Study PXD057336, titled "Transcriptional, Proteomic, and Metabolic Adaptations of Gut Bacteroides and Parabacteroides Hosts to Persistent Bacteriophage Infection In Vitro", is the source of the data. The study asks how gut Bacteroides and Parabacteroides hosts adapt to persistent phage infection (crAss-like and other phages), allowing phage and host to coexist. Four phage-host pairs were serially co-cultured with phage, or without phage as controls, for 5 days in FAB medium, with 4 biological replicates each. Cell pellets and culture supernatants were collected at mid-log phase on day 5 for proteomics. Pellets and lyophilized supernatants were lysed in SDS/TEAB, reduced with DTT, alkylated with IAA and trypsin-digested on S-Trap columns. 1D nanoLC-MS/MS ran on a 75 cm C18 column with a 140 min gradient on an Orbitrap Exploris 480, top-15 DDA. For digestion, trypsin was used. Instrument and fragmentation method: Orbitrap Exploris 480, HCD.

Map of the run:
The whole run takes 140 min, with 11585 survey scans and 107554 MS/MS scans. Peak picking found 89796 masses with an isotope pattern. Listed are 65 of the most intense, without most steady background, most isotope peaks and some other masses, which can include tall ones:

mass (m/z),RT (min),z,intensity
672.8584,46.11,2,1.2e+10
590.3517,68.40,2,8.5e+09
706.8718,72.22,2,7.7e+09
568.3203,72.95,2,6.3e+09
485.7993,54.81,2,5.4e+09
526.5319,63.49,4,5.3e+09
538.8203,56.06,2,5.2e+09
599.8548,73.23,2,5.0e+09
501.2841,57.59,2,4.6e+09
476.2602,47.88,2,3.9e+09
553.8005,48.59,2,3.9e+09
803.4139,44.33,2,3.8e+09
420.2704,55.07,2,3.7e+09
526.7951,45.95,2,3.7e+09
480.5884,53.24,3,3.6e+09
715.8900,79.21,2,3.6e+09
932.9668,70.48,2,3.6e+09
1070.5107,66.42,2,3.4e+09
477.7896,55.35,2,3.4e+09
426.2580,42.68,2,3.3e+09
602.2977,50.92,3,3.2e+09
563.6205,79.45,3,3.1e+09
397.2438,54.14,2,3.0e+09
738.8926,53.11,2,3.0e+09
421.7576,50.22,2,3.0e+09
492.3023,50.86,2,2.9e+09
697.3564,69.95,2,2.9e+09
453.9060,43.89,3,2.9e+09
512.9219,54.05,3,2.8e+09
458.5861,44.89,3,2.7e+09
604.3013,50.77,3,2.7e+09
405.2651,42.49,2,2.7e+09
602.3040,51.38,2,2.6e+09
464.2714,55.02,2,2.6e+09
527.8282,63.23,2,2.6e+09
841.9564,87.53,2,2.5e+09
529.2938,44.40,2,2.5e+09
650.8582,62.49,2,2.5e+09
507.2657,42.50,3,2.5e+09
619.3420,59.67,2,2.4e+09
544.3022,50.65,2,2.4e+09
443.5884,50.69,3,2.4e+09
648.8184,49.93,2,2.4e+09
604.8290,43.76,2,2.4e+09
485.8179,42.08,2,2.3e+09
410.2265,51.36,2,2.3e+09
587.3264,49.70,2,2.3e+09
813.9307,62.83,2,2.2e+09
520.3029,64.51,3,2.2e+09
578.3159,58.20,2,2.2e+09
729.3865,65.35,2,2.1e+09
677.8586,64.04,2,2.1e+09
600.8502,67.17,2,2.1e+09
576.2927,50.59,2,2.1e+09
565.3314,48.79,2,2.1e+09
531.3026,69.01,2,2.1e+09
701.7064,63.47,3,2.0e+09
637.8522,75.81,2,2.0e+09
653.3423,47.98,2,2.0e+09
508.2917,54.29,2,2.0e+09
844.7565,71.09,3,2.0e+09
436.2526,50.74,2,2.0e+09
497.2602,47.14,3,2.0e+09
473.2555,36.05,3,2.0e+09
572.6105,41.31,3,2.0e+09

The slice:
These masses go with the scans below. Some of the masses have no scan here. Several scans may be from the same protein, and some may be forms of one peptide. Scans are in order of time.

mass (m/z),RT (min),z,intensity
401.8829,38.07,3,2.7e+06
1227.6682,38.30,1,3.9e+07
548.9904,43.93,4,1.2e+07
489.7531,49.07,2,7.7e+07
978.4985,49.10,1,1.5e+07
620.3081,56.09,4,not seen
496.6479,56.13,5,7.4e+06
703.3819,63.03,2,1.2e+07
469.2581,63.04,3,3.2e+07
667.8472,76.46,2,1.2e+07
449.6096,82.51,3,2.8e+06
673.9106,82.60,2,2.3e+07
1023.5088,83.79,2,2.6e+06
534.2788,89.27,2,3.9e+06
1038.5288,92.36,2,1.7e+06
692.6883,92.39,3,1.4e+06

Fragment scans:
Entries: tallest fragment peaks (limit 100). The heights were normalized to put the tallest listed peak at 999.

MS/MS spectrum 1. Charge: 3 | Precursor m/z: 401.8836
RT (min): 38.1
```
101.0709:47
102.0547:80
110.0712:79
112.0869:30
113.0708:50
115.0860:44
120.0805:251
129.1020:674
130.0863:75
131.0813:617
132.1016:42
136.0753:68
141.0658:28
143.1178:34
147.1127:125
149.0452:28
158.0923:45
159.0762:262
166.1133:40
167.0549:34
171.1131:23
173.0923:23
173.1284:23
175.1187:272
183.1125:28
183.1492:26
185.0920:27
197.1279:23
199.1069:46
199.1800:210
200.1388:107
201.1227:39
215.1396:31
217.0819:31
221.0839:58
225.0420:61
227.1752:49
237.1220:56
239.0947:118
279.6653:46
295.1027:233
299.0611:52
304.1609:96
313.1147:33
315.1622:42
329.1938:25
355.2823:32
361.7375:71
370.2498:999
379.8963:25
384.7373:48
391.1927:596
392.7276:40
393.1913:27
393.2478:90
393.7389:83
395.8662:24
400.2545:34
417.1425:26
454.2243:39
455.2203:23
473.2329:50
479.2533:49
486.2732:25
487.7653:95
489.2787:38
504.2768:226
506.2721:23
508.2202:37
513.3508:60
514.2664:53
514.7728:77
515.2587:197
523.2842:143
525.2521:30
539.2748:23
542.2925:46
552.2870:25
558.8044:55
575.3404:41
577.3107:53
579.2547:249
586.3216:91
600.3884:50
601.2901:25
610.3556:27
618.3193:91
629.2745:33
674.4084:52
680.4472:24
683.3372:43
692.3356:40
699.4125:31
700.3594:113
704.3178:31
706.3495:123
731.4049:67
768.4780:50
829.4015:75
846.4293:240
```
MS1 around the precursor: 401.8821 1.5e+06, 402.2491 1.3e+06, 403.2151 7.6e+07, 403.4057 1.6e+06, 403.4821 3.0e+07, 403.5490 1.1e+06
First choice: SAAKDLNISER
Estimated probability: 99%
What each peak is:
- 102.0547: immonium E
- 112.0869: immonium R-NH3
- 131.0813: a2
- 141.0658: b2-H2O
- 158.0923: y1-NH3
- 159.0762: b2
- 175.1187: y1
- 237.1220: b5 2+
- 304.1609: y2
- 391.1927: y3
- 455.2203: b5-H2O
- 473.2329: b5
- 479.2533: y8-NH3 2+
- 487.7653: y8 2+
- 504.2768: y4
- 514.7728: y9-NH3 2+
- 515.2587: b10 2+
- 523.2842: y9 2+
- 558.8044: y10 2+
- 586.3216: b6
- 601.2901: y5-NH3
- 618.3193: y5
- 683.3372: b7-NH3
- 700.3594: b7
- 731.4049: y6
- 829.4015: y7-NH3
- 846.4293: y7

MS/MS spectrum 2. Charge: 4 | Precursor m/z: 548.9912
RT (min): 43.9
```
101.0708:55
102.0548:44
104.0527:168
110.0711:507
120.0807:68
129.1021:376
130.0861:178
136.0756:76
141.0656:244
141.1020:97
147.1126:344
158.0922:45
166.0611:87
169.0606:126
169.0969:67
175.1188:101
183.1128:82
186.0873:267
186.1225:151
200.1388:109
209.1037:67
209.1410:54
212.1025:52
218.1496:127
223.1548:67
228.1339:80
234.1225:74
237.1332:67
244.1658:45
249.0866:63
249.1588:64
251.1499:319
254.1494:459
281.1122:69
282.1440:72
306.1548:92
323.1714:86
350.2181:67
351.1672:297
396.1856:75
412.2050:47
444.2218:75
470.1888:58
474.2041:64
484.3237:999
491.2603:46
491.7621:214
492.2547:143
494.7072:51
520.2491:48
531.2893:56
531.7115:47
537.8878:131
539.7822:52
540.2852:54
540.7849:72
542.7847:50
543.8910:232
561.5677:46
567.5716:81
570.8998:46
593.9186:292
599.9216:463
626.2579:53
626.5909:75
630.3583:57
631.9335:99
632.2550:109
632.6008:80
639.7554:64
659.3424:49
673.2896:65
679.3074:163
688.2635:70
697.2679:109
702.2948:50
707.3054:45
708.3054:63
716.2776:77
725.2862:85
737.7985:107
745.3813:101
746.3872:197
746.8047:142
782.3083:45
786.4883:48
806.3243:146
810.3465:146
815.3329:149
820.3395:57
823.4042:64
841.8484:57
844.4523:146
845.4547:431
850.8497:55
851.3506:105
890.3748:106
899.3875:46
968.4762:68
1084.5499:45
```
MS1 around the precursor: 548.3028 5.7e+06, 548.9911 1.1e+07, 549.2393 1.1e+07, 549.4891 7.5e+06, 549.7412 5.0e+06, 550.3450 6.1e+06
First choice: unassigned

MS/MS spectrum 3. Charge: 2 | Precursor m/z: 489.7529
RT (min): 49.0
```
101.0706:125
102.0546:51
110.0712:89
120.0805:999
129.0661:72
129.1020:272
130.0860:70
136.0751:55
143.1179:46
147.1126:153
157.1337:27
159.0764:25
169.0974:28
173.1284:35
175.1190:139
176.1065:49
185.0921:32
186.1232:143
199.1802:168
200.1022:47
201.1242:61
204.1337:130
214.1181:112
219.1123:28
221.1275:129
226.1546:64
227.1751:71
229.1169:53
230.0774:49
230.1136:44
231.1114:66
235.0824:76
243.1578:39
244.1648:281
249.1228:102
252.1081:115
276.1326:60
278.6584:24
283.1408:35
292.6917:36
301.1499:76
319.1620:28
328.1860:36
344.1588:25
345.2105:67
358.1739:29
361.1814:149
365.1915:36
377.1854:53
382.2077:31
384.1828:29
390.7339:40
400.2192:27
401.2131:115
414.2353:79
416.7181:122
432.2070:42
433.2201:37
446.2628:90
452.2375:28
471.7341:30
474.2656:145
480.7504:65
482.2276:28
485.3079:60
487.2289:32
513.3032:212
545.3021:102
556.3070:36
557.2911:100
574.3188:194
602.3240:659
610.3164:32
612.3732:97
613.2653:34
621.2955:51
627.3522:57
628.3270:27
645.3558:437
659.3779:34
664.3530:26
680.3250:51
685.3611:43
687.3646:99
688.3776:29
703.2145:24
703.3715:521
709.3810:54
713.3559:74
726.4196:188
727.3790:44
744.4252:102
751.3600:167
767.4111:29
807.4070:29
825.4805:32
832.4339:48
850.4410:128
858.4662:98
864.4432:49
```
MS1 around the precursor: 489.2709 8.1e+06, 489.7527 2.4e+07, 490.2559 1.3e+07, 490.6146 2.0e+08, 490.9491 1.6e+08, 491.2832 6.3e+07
First choice: GAFTGAIGER
Estimated probability: 99%
What each peak is:
- 101.0706: a2
- 102.0546: immonium E
- 120.0805: immonium F
- 129.0661: b2
- 175.1190: y1
- 230.1136: internal TGA
- 276.1326: b3
- 344.1588: y3-NH3
- 361.1814: y3
- 377.1854: b4
- 416.7181: y8-H2O 2+
- 452.2375: y9-H2O 2+
- 474.2656: y4
- 480.7504: p-H2O 2+
- 487.2289: b6-H2O
- 545.3021: y5
- 602.3240: y6
- 685.3611: y7-H2O
- 703.3715: y7
- 832.4339: y8-H2O
- 850.4410: y8
Likely co-fragmented peptide: GKDLVVNVAQTTPK (3+), giving y1 147.1126, b2 186.1232, y2 244.1648, b3 301.1499, y3 345.2105, b4 414.2353, y4 446.2628, b5 513.3032, y5 574.3188, b6 612.3732, y6 645.3558, y7 744.4252, b8 825.4805, y8 858.4662

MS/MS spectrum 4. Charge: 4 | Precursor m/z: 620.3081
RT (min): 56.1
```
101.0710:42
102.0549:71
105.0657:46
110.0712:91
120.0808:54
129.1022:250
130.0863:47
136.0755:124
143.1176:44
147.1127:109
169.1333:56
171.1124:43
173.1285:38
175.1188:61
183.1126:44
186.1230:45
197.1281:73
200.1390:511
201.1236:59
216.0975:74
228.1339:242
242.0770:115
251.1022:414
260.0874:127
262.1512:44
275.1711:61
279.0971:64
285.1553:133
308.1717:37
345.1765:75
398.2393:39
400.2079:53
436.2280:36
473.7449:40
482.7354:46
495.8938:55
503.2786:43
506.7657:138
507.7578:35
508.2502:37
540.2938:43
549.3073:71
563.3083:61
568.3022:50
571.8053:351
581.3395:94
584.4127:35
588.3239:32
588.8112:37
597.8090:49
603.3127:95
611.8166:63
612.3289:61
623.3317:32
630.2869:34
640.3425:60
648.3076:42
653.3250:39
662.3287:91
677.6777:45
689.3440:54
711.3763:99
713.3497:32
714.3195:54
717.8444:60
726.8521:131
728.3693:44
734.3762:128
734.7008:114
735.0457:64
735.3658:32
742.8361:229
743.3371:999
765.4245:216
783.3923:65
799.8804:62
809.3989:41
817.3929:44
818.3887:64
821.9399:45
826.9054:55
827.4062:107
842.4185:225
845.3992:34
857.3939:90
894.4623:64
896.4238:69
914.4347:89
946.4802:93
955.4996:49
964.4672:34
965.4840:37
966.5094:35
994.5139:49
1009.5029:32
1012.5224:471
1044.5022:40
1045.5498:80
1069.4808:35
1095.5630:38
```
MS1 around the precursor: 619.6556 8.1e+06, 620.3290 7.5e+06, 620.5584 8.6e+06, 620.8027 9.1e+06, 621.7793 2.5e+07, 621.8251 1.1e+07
First choice: DYGLHQISIEENGKEPSPSHLK
Estimated probability: 90%
What each peak is:
- 101.0710: immonium Q
- 102.0549: immonium E
- 110.0712: immonium H
- 129.1022: y1-H2O
- 130.0863: y1-NH3
- 136.0755: immonium Y
- 147.1127: y1
- 251.1022: a2
- 279.0971: b2
- 308.1717: internal GLH
- 436.2280: internal GLHQ
- 540.2938: y10 2+
- 581.3395: y5
- 653.3250: y12-NH3 2+
- 714.3195: b6
- 717.8444: y13-NH3 2+
- 765.4245: y7
- 809.3989: b7-H2O
- 827.4062: b7
- 894.4623: y8
- 896.4238: b8-H2O
- 914.4347: b8
- 1009.5029: b9-H2O
Likely co-fragmented peptide: NIGIMAHIDAGK (2+), giving b2 228.1339, y3 275.1711, b3 285.1553, b4 398.2393, y5 503.2786, y6 640.3425, y7 711.3763, y8 842.4185, y9 955.4996, b9 965.4840, y10 1012.5224

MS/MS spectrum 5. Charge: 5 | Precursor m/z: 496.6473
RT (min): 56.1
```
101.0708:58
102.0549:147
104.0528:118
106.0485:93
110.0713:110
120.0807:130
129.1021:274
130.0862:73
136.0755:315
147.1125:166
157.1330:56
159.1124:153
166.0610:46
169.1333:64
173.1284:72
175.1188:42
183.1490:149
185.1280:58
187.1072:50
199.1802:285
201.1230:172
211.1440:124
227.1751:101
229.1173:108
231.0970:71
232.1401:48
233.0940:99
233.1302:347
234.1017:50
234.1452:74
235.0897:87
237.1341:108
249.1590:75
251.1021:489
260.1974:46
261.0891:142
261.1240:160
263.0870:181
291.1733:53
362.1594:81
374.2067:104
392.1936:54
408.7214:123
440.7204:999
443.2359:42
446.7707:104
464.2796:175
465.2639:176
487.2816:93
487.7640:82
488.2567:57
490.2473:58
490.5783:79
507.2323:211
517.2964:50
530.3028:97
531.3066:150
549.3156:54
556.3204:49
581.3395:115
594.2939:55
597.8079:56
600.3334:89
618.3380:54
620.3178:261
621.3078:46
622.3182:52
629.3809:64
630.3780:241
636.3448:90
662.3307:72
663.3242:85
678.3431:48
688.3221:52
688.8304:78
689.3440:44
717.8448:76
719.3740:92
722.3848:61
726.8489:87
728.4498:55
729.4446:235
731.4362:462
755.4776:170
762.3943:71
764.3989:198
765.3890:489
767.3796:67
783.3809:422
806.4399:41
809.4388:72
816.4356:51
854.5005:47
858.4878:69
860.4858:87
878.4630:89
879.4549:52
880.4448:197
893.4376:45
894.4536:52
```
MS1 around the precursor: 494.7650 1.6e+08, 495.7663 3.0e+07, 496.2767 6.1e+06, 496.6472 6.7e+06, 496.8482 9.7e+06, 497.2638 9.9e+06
First choice: DYGLHQISIEEDGKEPSPSHLK
Estimated probability: 90%
What each peak is:
- 101.0708: immonium Q
- 102.0549: immonium E
- 110.0713: immonium H
- 129.1021: y1-H2O
- 130.0862: y1-NH3
- 136.0755: immonium Y
- 147.1125: y1
- 251.1021: a2
- 260.1974: y2
- 261.0891: b2-H2O
- 291.1733: y5 2+
- 374.2067: y7-H2O 2+
- 581.3395: y5
- 597.8079: y11 2+
- 662.3307: y12 2+
- 717.8448: y13-H2O 2+
- 726.8489: y13 2+

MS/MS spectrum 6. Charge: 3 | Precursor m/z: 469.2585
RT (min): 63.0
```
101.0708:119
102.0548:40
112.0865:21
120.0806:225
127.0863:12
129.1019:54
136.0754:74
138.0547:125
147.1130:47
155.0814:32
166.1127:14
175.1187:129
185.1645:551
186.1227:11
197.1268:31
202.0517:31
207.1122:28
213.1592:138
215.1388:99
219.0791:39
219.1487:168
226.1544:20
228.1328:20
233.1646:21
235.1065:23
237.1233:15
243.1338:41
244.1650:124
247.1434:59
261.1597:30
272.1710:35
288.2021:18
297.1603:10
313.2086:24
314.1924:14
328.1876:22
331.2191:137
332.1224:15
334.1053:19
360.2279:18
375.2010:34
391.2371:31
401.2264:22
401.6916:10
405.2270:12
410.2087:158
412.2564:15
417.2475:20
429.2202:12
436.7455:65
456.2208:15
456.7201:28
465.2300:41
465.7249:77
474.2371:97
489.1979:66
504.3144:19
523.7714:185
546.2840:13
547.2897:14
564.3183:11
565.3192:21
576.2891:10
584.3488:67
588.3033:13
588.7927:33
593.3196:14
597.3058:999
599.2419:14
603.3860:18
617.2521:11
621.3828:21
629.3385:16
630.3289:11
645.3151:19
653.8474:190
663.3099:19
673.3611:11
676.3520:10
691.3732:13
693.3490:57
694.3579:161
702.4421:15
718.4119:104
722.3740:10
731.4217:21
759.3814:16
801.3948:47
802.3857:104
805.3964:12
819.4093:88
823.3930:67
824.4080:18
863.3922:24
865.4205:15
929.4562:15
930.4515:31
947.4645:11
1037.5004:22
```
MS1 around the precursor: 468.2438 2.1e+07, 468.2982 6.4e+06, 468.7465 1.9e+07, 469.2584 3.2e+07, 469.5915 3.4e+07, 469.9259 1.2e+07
First choice: VIFVQPEFDRR
Estimated probability: 99%
What each peak is:
- 101.0708: immonium Q
- 102.0548: immonium E
- 112.0865: immonium R-NH3
- 120.0806: immonium F
- 166.1127: y2 2+
- 175.1187: y1
- 185.1645: a2
- 213.1592: b2
- 219.1487: internal FV-CO
- 228.1328: internal VQ
- 233.1646: internal IF-CO
- 247.1434: internal FV
- 261.1597: internal IF
- 297.1603: y4 2+
- 313.2086: y2-H2O
- 314.1924: y2-NH3
- 331.2191: y2
- 360.2279: b3
- 375.2010: internal FVQ
- 401.6916: y6-NH3 2+
- 410.2087: y6 2+
- 429.2202: y3-NH3
- 465.2300: y7-H2O 2+
- 465.7249: y7-NH3 2+
- 474.2371: y7 2+
- 489.1979: internal PEFD
- 523.7714: y8 2+
- 576.2891: y4-NH3
- 588.3033: y9-H2O 2+
- 588.7927: y9-NH3 2+
- 593.3196: y4
- 597.3058: y9 2+
- 653.8474: y10 2+
- 801.3948: y6-H2O
- 802.3857: y6-NH3
- 819.4093: y6
- 929.4562: y7-H2O
- 947.4645: y7

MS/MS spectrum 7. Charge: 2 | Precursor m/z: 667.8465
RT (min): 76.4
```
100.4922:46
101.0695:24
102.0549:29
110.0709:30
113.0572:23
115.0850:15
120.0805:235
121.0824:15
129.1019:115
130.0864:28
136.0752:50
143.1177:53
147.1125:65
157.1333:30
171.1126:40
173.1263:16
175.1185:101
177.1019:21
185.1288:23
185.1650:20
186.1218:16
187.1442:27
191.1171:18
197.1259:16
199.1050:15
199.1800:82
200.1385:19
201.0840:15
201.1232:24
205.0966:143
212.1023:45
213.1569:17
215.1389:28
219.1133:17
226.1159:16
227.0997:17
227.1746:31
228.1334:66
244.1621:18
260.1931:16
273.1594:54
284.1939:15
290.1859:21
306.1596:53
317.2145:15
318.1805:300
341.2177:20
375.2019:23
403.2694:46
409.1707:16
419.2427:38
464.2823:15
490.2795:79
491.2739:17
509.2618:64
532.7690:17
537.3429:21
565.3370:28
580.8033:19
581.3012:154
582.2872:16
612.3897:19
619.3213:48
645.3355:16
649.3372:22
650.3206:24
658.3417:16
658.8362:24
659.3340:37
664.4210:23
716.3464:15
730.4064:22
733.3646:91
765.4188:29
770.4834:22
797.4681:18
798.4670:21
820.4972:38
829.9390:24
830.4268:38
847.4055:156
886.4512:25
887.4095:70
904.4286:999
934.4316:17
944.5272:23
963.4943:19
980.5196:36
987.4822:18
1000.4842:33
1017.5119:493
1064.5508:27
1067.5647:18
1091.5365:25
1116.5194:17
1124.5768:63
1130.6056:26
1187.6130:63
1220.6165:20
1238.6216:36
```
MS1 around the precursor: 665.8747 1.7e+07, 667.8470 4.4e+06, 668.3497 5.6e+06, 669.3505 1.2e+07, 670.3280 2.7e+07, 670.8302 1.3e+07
First choice: FGIIGNNEALMR
Estimated probability: 99%
What each peak is:
- 102.0549: immonium E
- 120.0805: immonium F
- 121.0824: immonium F isotope
- 143.1177: internal GI-CO
- 157.1333: internal AL-CO
- 171.1126: internal GI
- 175.1185: y1
- 177.1019: a2
- 185.1288: internal AL
- 199.1800: internal II-CO
- 205.0966: b2
- 227.1746: internal II
- 284.1939: internal GII
- 290.1859: a3
- 306.1596: y2
- 318.1805: b3
- 341.2177: internal GIIG
- 419.2427: y3
- 490.2795: y4
- 509.2618: y9 2+
- 619.3213: y5
- 658.8362: p-H2O 2+
- 659.3340: p-NH3 2+
- 733.3646: y6
- 847.4055: y7
- 887.4095: y8-NH3
- 904.4286: y8
- 1000.4842: y9-NH3
- 1017.5119: y9
- 1130.6056: y10
- 1187.6130: y11

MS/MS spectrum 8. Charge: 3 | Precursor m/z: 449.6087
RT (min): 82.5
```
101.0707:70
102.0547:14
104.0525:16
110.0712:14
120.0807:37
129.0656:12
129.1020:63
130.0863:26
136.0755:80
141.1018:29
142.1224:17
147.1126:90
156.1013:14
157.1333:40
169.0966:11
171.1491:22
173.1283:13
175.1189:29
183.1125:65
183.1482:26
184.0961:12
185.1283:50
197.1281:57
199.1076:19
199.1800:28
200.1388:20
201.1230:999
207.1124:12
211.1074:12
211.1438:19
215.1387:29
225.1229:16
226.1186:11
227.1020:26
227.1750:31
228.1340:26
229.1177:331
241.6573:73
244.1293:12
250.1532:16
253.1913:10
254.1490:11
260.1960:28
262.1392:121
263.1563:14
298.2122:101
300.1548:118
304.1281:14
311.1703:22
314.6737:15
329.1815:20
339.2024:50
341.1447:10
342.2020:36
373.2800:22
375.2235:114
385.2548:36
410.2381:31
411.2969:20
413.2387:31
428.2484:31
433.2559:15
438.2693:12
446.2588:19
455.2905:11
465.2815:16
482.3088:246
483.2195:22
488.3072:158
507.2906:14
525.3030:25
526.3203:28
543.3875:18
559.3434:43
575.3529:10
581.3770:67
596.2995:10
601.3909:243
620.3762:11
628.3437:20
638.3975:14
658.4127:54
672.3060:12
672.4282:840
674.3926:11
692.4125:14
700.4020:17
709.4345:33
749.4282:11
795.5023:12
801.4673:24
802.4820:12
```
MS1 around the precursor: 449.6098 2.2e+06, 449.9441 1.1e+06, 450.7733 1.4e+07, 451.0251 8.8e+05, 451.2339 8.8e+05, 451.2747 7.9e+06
First choice: LNTVPIQVPPLR
Estimated probability: 90%
What each peak is:
- 101.0707: immonium Q
- 175.1189: y1
- 200.1388: a2
- 211.1074: b2-NH3
- 228.1340: b2
- 241.6573: y4 2+
- 311.1703: b3-H2O
- 329.1815: b3
- 385.2548: y3
- 410.2381: b4-H2O
- 428.2484: b4
- 465.2815: y4-NH3
- 482.3088: y4
- 507.2906: b5-H2O
- 525.3030: b5
- 581.3770: y5
- 620.3762: b6-H2O
- 692.4125: y6-NH3
- 709.4345: y6

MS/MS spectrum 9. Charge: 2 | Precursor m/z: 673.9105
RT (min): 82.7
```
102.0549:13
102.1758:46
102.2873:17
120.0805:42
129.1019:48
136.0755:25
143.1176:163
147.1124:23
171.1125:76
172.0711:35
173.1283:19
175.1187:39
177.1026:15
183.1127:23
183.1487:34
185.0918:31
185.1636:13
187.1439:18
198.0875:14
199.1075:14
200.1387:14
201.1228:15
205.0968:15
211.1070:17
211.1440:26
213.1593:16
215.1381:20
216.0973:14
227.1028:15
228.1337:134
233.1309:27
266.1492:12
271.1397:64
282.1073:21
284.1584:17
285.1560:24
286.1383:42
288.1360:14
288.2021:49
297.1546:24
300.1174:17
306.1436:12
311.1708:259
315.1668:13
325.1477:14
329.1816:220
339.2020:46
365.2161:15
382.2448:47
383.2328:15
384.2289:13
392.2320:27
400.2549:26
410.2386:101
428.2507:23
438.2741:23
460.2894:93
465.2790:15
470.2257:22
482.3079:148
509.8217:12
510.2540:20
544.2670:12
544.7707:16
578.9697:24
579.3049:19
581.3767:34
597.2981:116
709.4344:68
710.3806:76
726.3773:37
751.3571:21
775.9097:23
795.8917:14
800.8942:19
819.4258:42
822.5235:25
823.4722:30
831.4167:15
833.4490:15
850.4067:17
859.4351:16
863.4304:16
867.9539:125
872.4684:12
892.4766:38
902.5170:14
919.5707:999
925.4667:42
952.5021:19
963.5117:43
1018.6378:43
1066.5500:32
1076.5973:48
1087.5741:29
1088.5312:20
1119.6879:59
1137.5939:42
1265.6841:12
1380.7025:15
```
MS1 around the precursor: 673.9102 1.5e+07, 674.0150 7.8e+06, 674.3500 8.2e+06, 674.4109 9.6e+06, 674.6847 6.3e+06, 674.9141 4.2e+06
Same neutral mass as scan 8, at another charge and at about the same time. Shared peaks include scan 8's b2, b3, b4, y1, y4, y5 and y6.
First choice: LNTVPIQVPPLR
Estimated probability: 99%
What each peak is:
- 173.1283: internal TV-CO
- 175.1187: y1
- 183.1127: internal TV-H2O
- 183.1487: internal PI-CO
- 198.0875: internal NT-H2O
- 200.1387: a2
- 201.1228: internal TV
- 211.1070: b2-NH3
- 211.1440: internal PI
- 216.0973: internal NT
- 228.1337: b2
- 288.2021: y2
- 297.1546: internal NTV-H2O
- 311.1708: b3-H2O
- 315.1668: internal NTV
- 329.1816: b3
- 339.2020: internal PIQ
- 400.2549: a4
- 410.2386: b4-H2O
- 428.2507: b4
- 460.2894: y8 2+
- 465.2790: y4-NH3
- 482.3079: y4
- 509.8217: y9 2+
- 581.3767: y5
- 709.4344: y6
- 822.5235: y7
- 919.5707: y8
- 1018.6378: y9
- 1119.6879: y10
Likely co-fragmented peptide: AVDPSVADKANELISTYAR (3+), giving b2 171.1125, b3 286.1383, b5 470.2257, y5 597.2981, y6 710.3806, y8 952.5021, y9 1066.5500, y10 1137.5939, y11 1265.6841, y12 1380.7025

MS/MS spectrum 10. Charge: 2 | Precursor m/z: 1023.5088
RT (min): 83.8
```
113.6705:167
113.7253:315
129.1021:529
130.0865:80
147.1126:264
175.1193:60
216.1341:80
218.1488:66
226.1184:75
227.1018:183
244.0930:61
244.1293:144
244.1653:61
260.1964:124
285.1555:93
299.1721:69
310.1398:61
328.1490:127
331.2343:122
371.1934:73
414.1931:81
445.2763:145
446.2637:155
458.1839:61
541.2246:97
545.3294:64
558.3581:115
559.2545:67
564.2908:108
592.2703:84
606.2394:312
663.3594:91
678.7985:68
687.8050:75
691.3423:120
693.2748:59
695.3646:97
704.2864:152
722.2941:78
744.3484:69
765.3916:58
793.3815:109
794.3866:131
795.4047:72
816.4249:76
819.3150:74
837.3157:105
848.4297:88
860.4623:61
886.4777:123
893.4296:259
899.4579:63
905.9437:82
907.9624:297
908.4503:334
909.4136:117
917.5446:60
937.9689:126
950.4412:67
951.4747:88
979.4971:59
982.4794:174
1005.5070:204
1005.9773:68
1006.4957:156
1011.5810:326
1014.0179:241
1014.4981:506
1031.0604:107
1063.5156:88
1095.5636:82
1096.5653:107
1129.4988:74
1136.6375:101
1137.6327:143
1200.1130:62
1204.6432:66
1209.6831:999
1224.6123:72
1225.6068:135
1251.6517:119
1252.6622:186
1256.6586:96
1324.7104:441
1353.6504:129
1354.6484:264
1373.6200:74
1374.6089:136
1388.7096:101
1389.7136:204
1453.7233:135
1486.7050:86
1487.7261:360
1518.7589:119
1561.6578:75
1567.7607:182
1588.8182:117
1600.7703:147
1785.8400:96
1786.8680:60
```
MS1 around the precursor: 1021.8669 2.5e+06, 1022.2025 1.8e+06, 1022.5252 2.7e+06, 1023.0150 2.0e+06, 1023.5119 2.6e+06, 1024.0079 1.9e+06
First choice: GSSPETYDPTPQQLVDLAK
Estimated probability: 99%
What each peak is:
- 129.1021: y1-H2O
- 130.0865: y1-NH3
- 147.1126: y1
- 218.1488: y2
- 310.1398: internal PET-H2O
- 328.1490: internal PET
- 331.2343: y3
- 446.2637: y4
- 458.1839: b5
- 541.2246: b6-H2O
- 545.3294: y5
- 606.2394: internal PETYD
- 704.2864: b7-H2O
- 722.2941: b7
- 819.3150: b8-H2O
- 837.3157: b8
- 899.4579: y16-NH3 2+
- 907.9624: y16 2+
- 951.4747: y17 2+
- 1011.5810: y9
- 1014.4981: p-H2O 2+
- 1209.6831: y11
- 1324.7104: y12
- 1588.8182: y14

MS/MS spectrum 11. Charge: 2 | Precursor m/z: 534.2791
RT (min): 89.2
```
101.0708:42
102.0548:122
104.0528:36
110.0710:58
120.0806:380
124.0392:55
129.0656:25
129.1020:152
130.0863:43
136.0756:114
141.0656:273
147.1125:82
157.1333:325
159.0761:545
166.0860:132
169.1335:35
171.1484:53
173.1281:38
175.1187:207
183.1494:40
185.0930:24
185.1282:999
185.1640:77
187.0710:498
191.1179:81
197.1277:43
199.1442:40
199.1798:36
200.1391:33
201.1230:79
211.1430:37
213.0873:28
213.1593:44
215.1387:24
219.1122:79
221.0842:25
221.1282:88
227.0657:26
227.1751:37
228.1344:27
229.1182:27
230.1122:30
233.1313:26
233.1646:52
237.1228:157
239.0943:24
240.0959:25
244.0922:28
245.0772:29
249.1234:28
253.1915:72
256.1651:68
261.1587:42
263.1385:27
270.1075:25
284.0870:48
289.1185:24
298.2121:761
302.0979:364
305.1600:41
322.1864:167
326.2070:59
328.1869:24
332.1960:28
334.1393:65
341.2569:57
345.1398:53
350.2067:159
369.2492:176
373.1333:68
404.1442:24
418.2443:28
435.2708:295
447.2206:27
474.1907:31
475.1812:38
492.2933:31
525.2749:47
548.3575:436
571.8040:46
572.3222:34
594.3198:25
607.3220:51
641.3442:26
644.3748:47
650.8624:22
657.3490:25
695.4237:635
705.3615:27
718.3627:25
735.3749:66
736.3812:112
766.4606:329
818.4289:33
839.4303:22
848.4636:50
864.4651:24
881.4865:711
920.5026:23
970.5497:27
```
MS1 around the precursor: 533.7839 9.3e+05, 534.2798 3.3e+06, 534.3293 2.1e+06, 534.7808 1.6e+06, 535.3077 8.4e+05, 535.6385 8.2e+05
First choice: GEDAFLLFR
Estimated probability: 99%
What each peak is:
- 102.0548: immonium E
- 120.0806: immonium F
- 159.0761: a2
- 175.1187: y1
- 187.0710: b2
- 191.1179: internal AF-CO
- 199.1798: internal LL-CO
- 219.1122: internal AF
- 227.0657: internal ED-H2O
- 227.1751: internal LL
- 233.1646: internal FL-CO
- 245.0772: internal ED
- 261.1587: internal FL
- 284.0870: b3-H2O
- 302.0979: b3
- 305.1600: y2-NH3
- 322.1864: y2
- 332.1960: internal AFL
- 334.1393: internal DAF
- 345.1398: a4
- 373.1333: b4
- 418.2443: y3-NH3
- 435.2708: y3
- 447.2206: internal DAFL
- 525.2749: p-H2O 2+
- 548.3575: y4
- 695.4237: y5
- 766.4606: y6
- 864.4651: y7-NH3
- 881.4865: y7

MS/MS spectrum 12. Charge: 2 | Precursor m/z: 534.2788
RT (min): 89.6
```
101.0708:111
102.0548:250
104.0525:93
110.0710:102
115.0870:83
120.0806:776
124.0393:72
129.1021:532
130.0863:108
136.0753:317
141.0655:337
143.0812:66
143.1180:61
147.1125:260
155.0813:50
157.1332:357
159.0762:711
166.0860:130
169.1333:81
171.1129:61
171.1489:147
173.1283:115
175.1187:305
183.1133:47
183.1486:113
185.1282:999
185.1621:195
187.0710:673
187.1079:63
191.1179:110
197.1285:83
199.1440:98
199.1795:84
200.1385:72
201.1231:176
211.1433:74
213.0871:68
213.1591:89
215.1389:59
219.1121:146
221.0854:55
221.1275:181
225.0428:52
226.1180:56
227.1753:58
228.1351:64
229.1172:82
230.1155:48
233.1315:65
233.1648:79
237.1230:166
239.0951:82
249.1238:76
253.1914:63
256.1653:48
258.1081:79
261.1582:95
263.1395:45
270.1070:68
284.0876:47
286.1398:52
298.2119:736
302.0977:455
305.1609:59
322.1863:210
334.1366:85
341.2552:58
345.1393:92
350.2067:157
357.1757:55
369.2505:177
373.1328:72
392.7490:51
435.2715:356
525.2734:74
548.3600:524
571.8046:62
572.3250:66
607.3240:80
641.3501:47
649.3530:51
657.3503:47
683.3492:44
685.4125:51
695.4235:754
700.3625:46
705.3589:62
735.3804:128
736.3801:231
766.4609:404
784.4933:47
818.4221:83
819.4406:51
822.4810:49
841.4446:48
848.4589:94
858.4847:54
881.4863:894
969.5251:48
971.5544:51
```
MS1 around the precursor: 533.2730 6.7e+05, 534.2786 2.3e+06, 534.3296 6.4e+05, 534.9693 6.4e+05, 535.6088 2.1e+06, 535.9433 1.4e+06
The same precursor as scan 11 and at about the same time. Shared peaks include scan 11's b4, y1, y2, y3, y4, y5, y6 and y7.
First choice: GEDAFLLFR
Estimated probability: 99%
What each peak is:
- 102.0548: immonium E
- 120.0806: immonium F
- 159.0762: a2
- 175.1187: y1
- 187.0710: b2
- 284.0876: b3-H2O
- 302.0977: b3
- 305.1609: y2-NH3
- 322.1863: y2
- 334.1366: internal DAF
- 345.1393: a4
- 373.1328: b4
- 435.2715: y3
- 525.2734: p-H2O 2+
- 548.3600: y4
- 695.4235: y5
- 766.4609: y6
- 881.4863: y7

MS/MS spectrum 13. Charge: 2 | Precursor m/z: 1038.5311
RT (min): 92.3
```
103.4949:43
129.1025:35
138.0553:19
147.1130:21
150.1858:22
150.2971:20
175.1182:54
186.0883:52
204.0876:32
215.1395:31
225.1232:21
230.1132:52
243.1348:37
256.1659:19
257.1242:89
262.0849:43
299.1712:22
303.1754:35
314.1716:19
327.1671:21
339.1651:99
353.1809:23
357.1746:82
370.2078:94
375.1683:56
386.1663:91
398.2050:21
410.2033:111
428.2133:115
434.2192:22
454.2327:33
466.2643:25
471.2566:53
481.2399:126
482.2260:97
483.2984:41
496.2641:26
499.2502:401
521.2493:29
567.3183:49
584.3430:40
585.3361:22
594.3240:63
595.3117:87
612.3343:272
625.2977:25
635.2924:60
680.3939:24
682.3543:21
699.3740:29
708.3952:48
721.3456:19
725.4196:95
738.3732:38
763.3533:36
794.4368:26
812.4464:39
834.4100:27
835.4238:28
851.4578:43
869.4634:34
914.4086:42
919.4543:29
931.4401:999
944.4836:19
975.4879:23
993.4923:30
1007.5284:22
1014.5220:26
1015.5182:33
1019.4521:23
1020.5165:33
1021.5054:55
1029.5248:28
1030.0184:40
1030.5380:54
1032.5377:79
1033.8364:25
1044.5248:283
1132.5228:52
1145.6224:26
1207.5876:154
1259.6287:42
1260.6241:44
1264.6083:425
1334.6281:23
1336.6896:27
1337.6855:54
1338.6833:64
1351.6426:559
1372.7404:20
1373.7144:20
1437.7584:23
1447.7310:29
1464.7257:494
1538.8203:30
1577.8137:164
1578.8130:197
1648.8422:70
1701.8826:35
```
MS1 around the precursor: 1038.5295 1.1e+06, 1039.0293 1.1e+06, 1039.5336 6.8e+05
First choice: EINAAILSGYLPAQNSMQR
Estimated probability: 99%
What each peak is:
- 175.1182: y1
- 186.0883: internal NA
- 215.1395: a2
- 225.1232: b2-H2O
- 243.1348: b2
- 256.1659: internal AAI
- 257.1242: internal NAA
- 299.1712: internal INA
- 303.1754: y2
- 339.1651: b3-H2O
- 357.1746: b3
- 370.2078: internal INAA
- 410.2033: b4-H2O
- 428.2133: b4
- 434.2192: y3
- 471.2566: a5
- 481.2399: b5-H2O
- 482.2260: b5-NH3
- 499.2502: b5
- 521.2493: y4
- 584.3430: a6
- 594.3240: b6-H2O
- 595.3117: b6-NH3
- 612.3343: b6
- 635.2924: y5
- 708.3952: b7-NH3
- 725.4196: b7
- 763.3533: y6
- 794.4368: b8-H2O
- 812.4464: b8
- 851.4578: b9-H2O
- 869.4634: b9
- 914.4086: y8-NH3
- 931.4401: y8
- 1014.5220: b10-H2O
- 1015.5182: b10-NH3
- 1029.5248: p-H2O 2+
- 1030.0184: p-NH3 2+
- 1032.5377: b10
- 1044.5248: y9
- 1145.6224: b11
- 1207.5876: y10
- 1264.6083: y11
- 1334.6281: y12-NH3
- 1351.6426: y12
- 1464.7257: y13
- 1577.8137: y14
- 1578.8130: y14 isotope
- 1648.8422: y15
- 1701.8826: y16-H2O

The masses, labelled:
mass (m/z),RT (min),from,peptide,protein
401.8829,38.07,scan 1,SAAKDLNISER,norR2
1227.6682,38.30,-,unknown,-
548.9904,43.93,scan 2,unknown,-
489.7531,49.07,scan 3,GAFTGAIGER,norR2
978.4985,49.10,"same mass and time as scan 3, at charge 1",GAFTGAIGER,norR2
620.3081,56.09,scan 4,DYGLHQISIEENGKEPSPSHLK,"ABC transporter, substrate-binding protein (A0A139LJ52)"
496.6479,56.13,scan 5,DYGLHQISIEEDGKEPSPSHLK,"ABC transporter, substrate-binding protein (A0A139LJ52) (or a close relative)"
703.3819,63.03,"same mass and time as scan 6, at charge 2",VIFVQPEFDRR,"ABC transporter, substrate-binding protein (A0A139LJ52)"
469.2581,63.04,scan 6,VIFVQPEFDRR,"ABC transporter, substrate-binding protein (A0A139LJ52)"
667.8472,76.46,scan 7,FGIIGNNEALMR,norR2
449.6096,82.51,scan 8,LNTVPIQVPPLR,norR2
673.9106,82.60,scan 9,LNTVPIQVPPLR,norR2
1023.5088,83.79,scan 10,GSSPETYDPTPQQLVDLAK,"ABC transporter, substrate-binding protein (A0A139LJ52)"
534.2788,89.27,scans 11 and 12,GEDAFLLFR,norR2
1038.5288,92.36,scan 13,EINAAILSGYLPAQNSMQR,norR2
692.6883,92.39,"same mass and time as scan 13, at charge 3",EINAAILSGYLPAQNSMQR,norR2

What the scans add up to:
- Scans 1, 3, 7, 8, 9, 11, 12 and 13: 6 peptides of Nitric oxide reductase transcription regulator NorR2 (norR2, A0A6N2XDZ1, Bacteroides intestinalis). These scans cover residues 20-31, 97-106, 183-194, 197-205, 257-275 and 399-409 of its 421 residues.
- Scans 4, 5, 6 and 10: 4 peptides of ABC transporter, substrate-binding protein (HMPREF2531_01978, A0A139LJ52, Bacteroides intestinalis). These scans cover residues 62-80, 228-249 and 262-272 of its 310 residues. 1 of the peptides could also come from a close relative.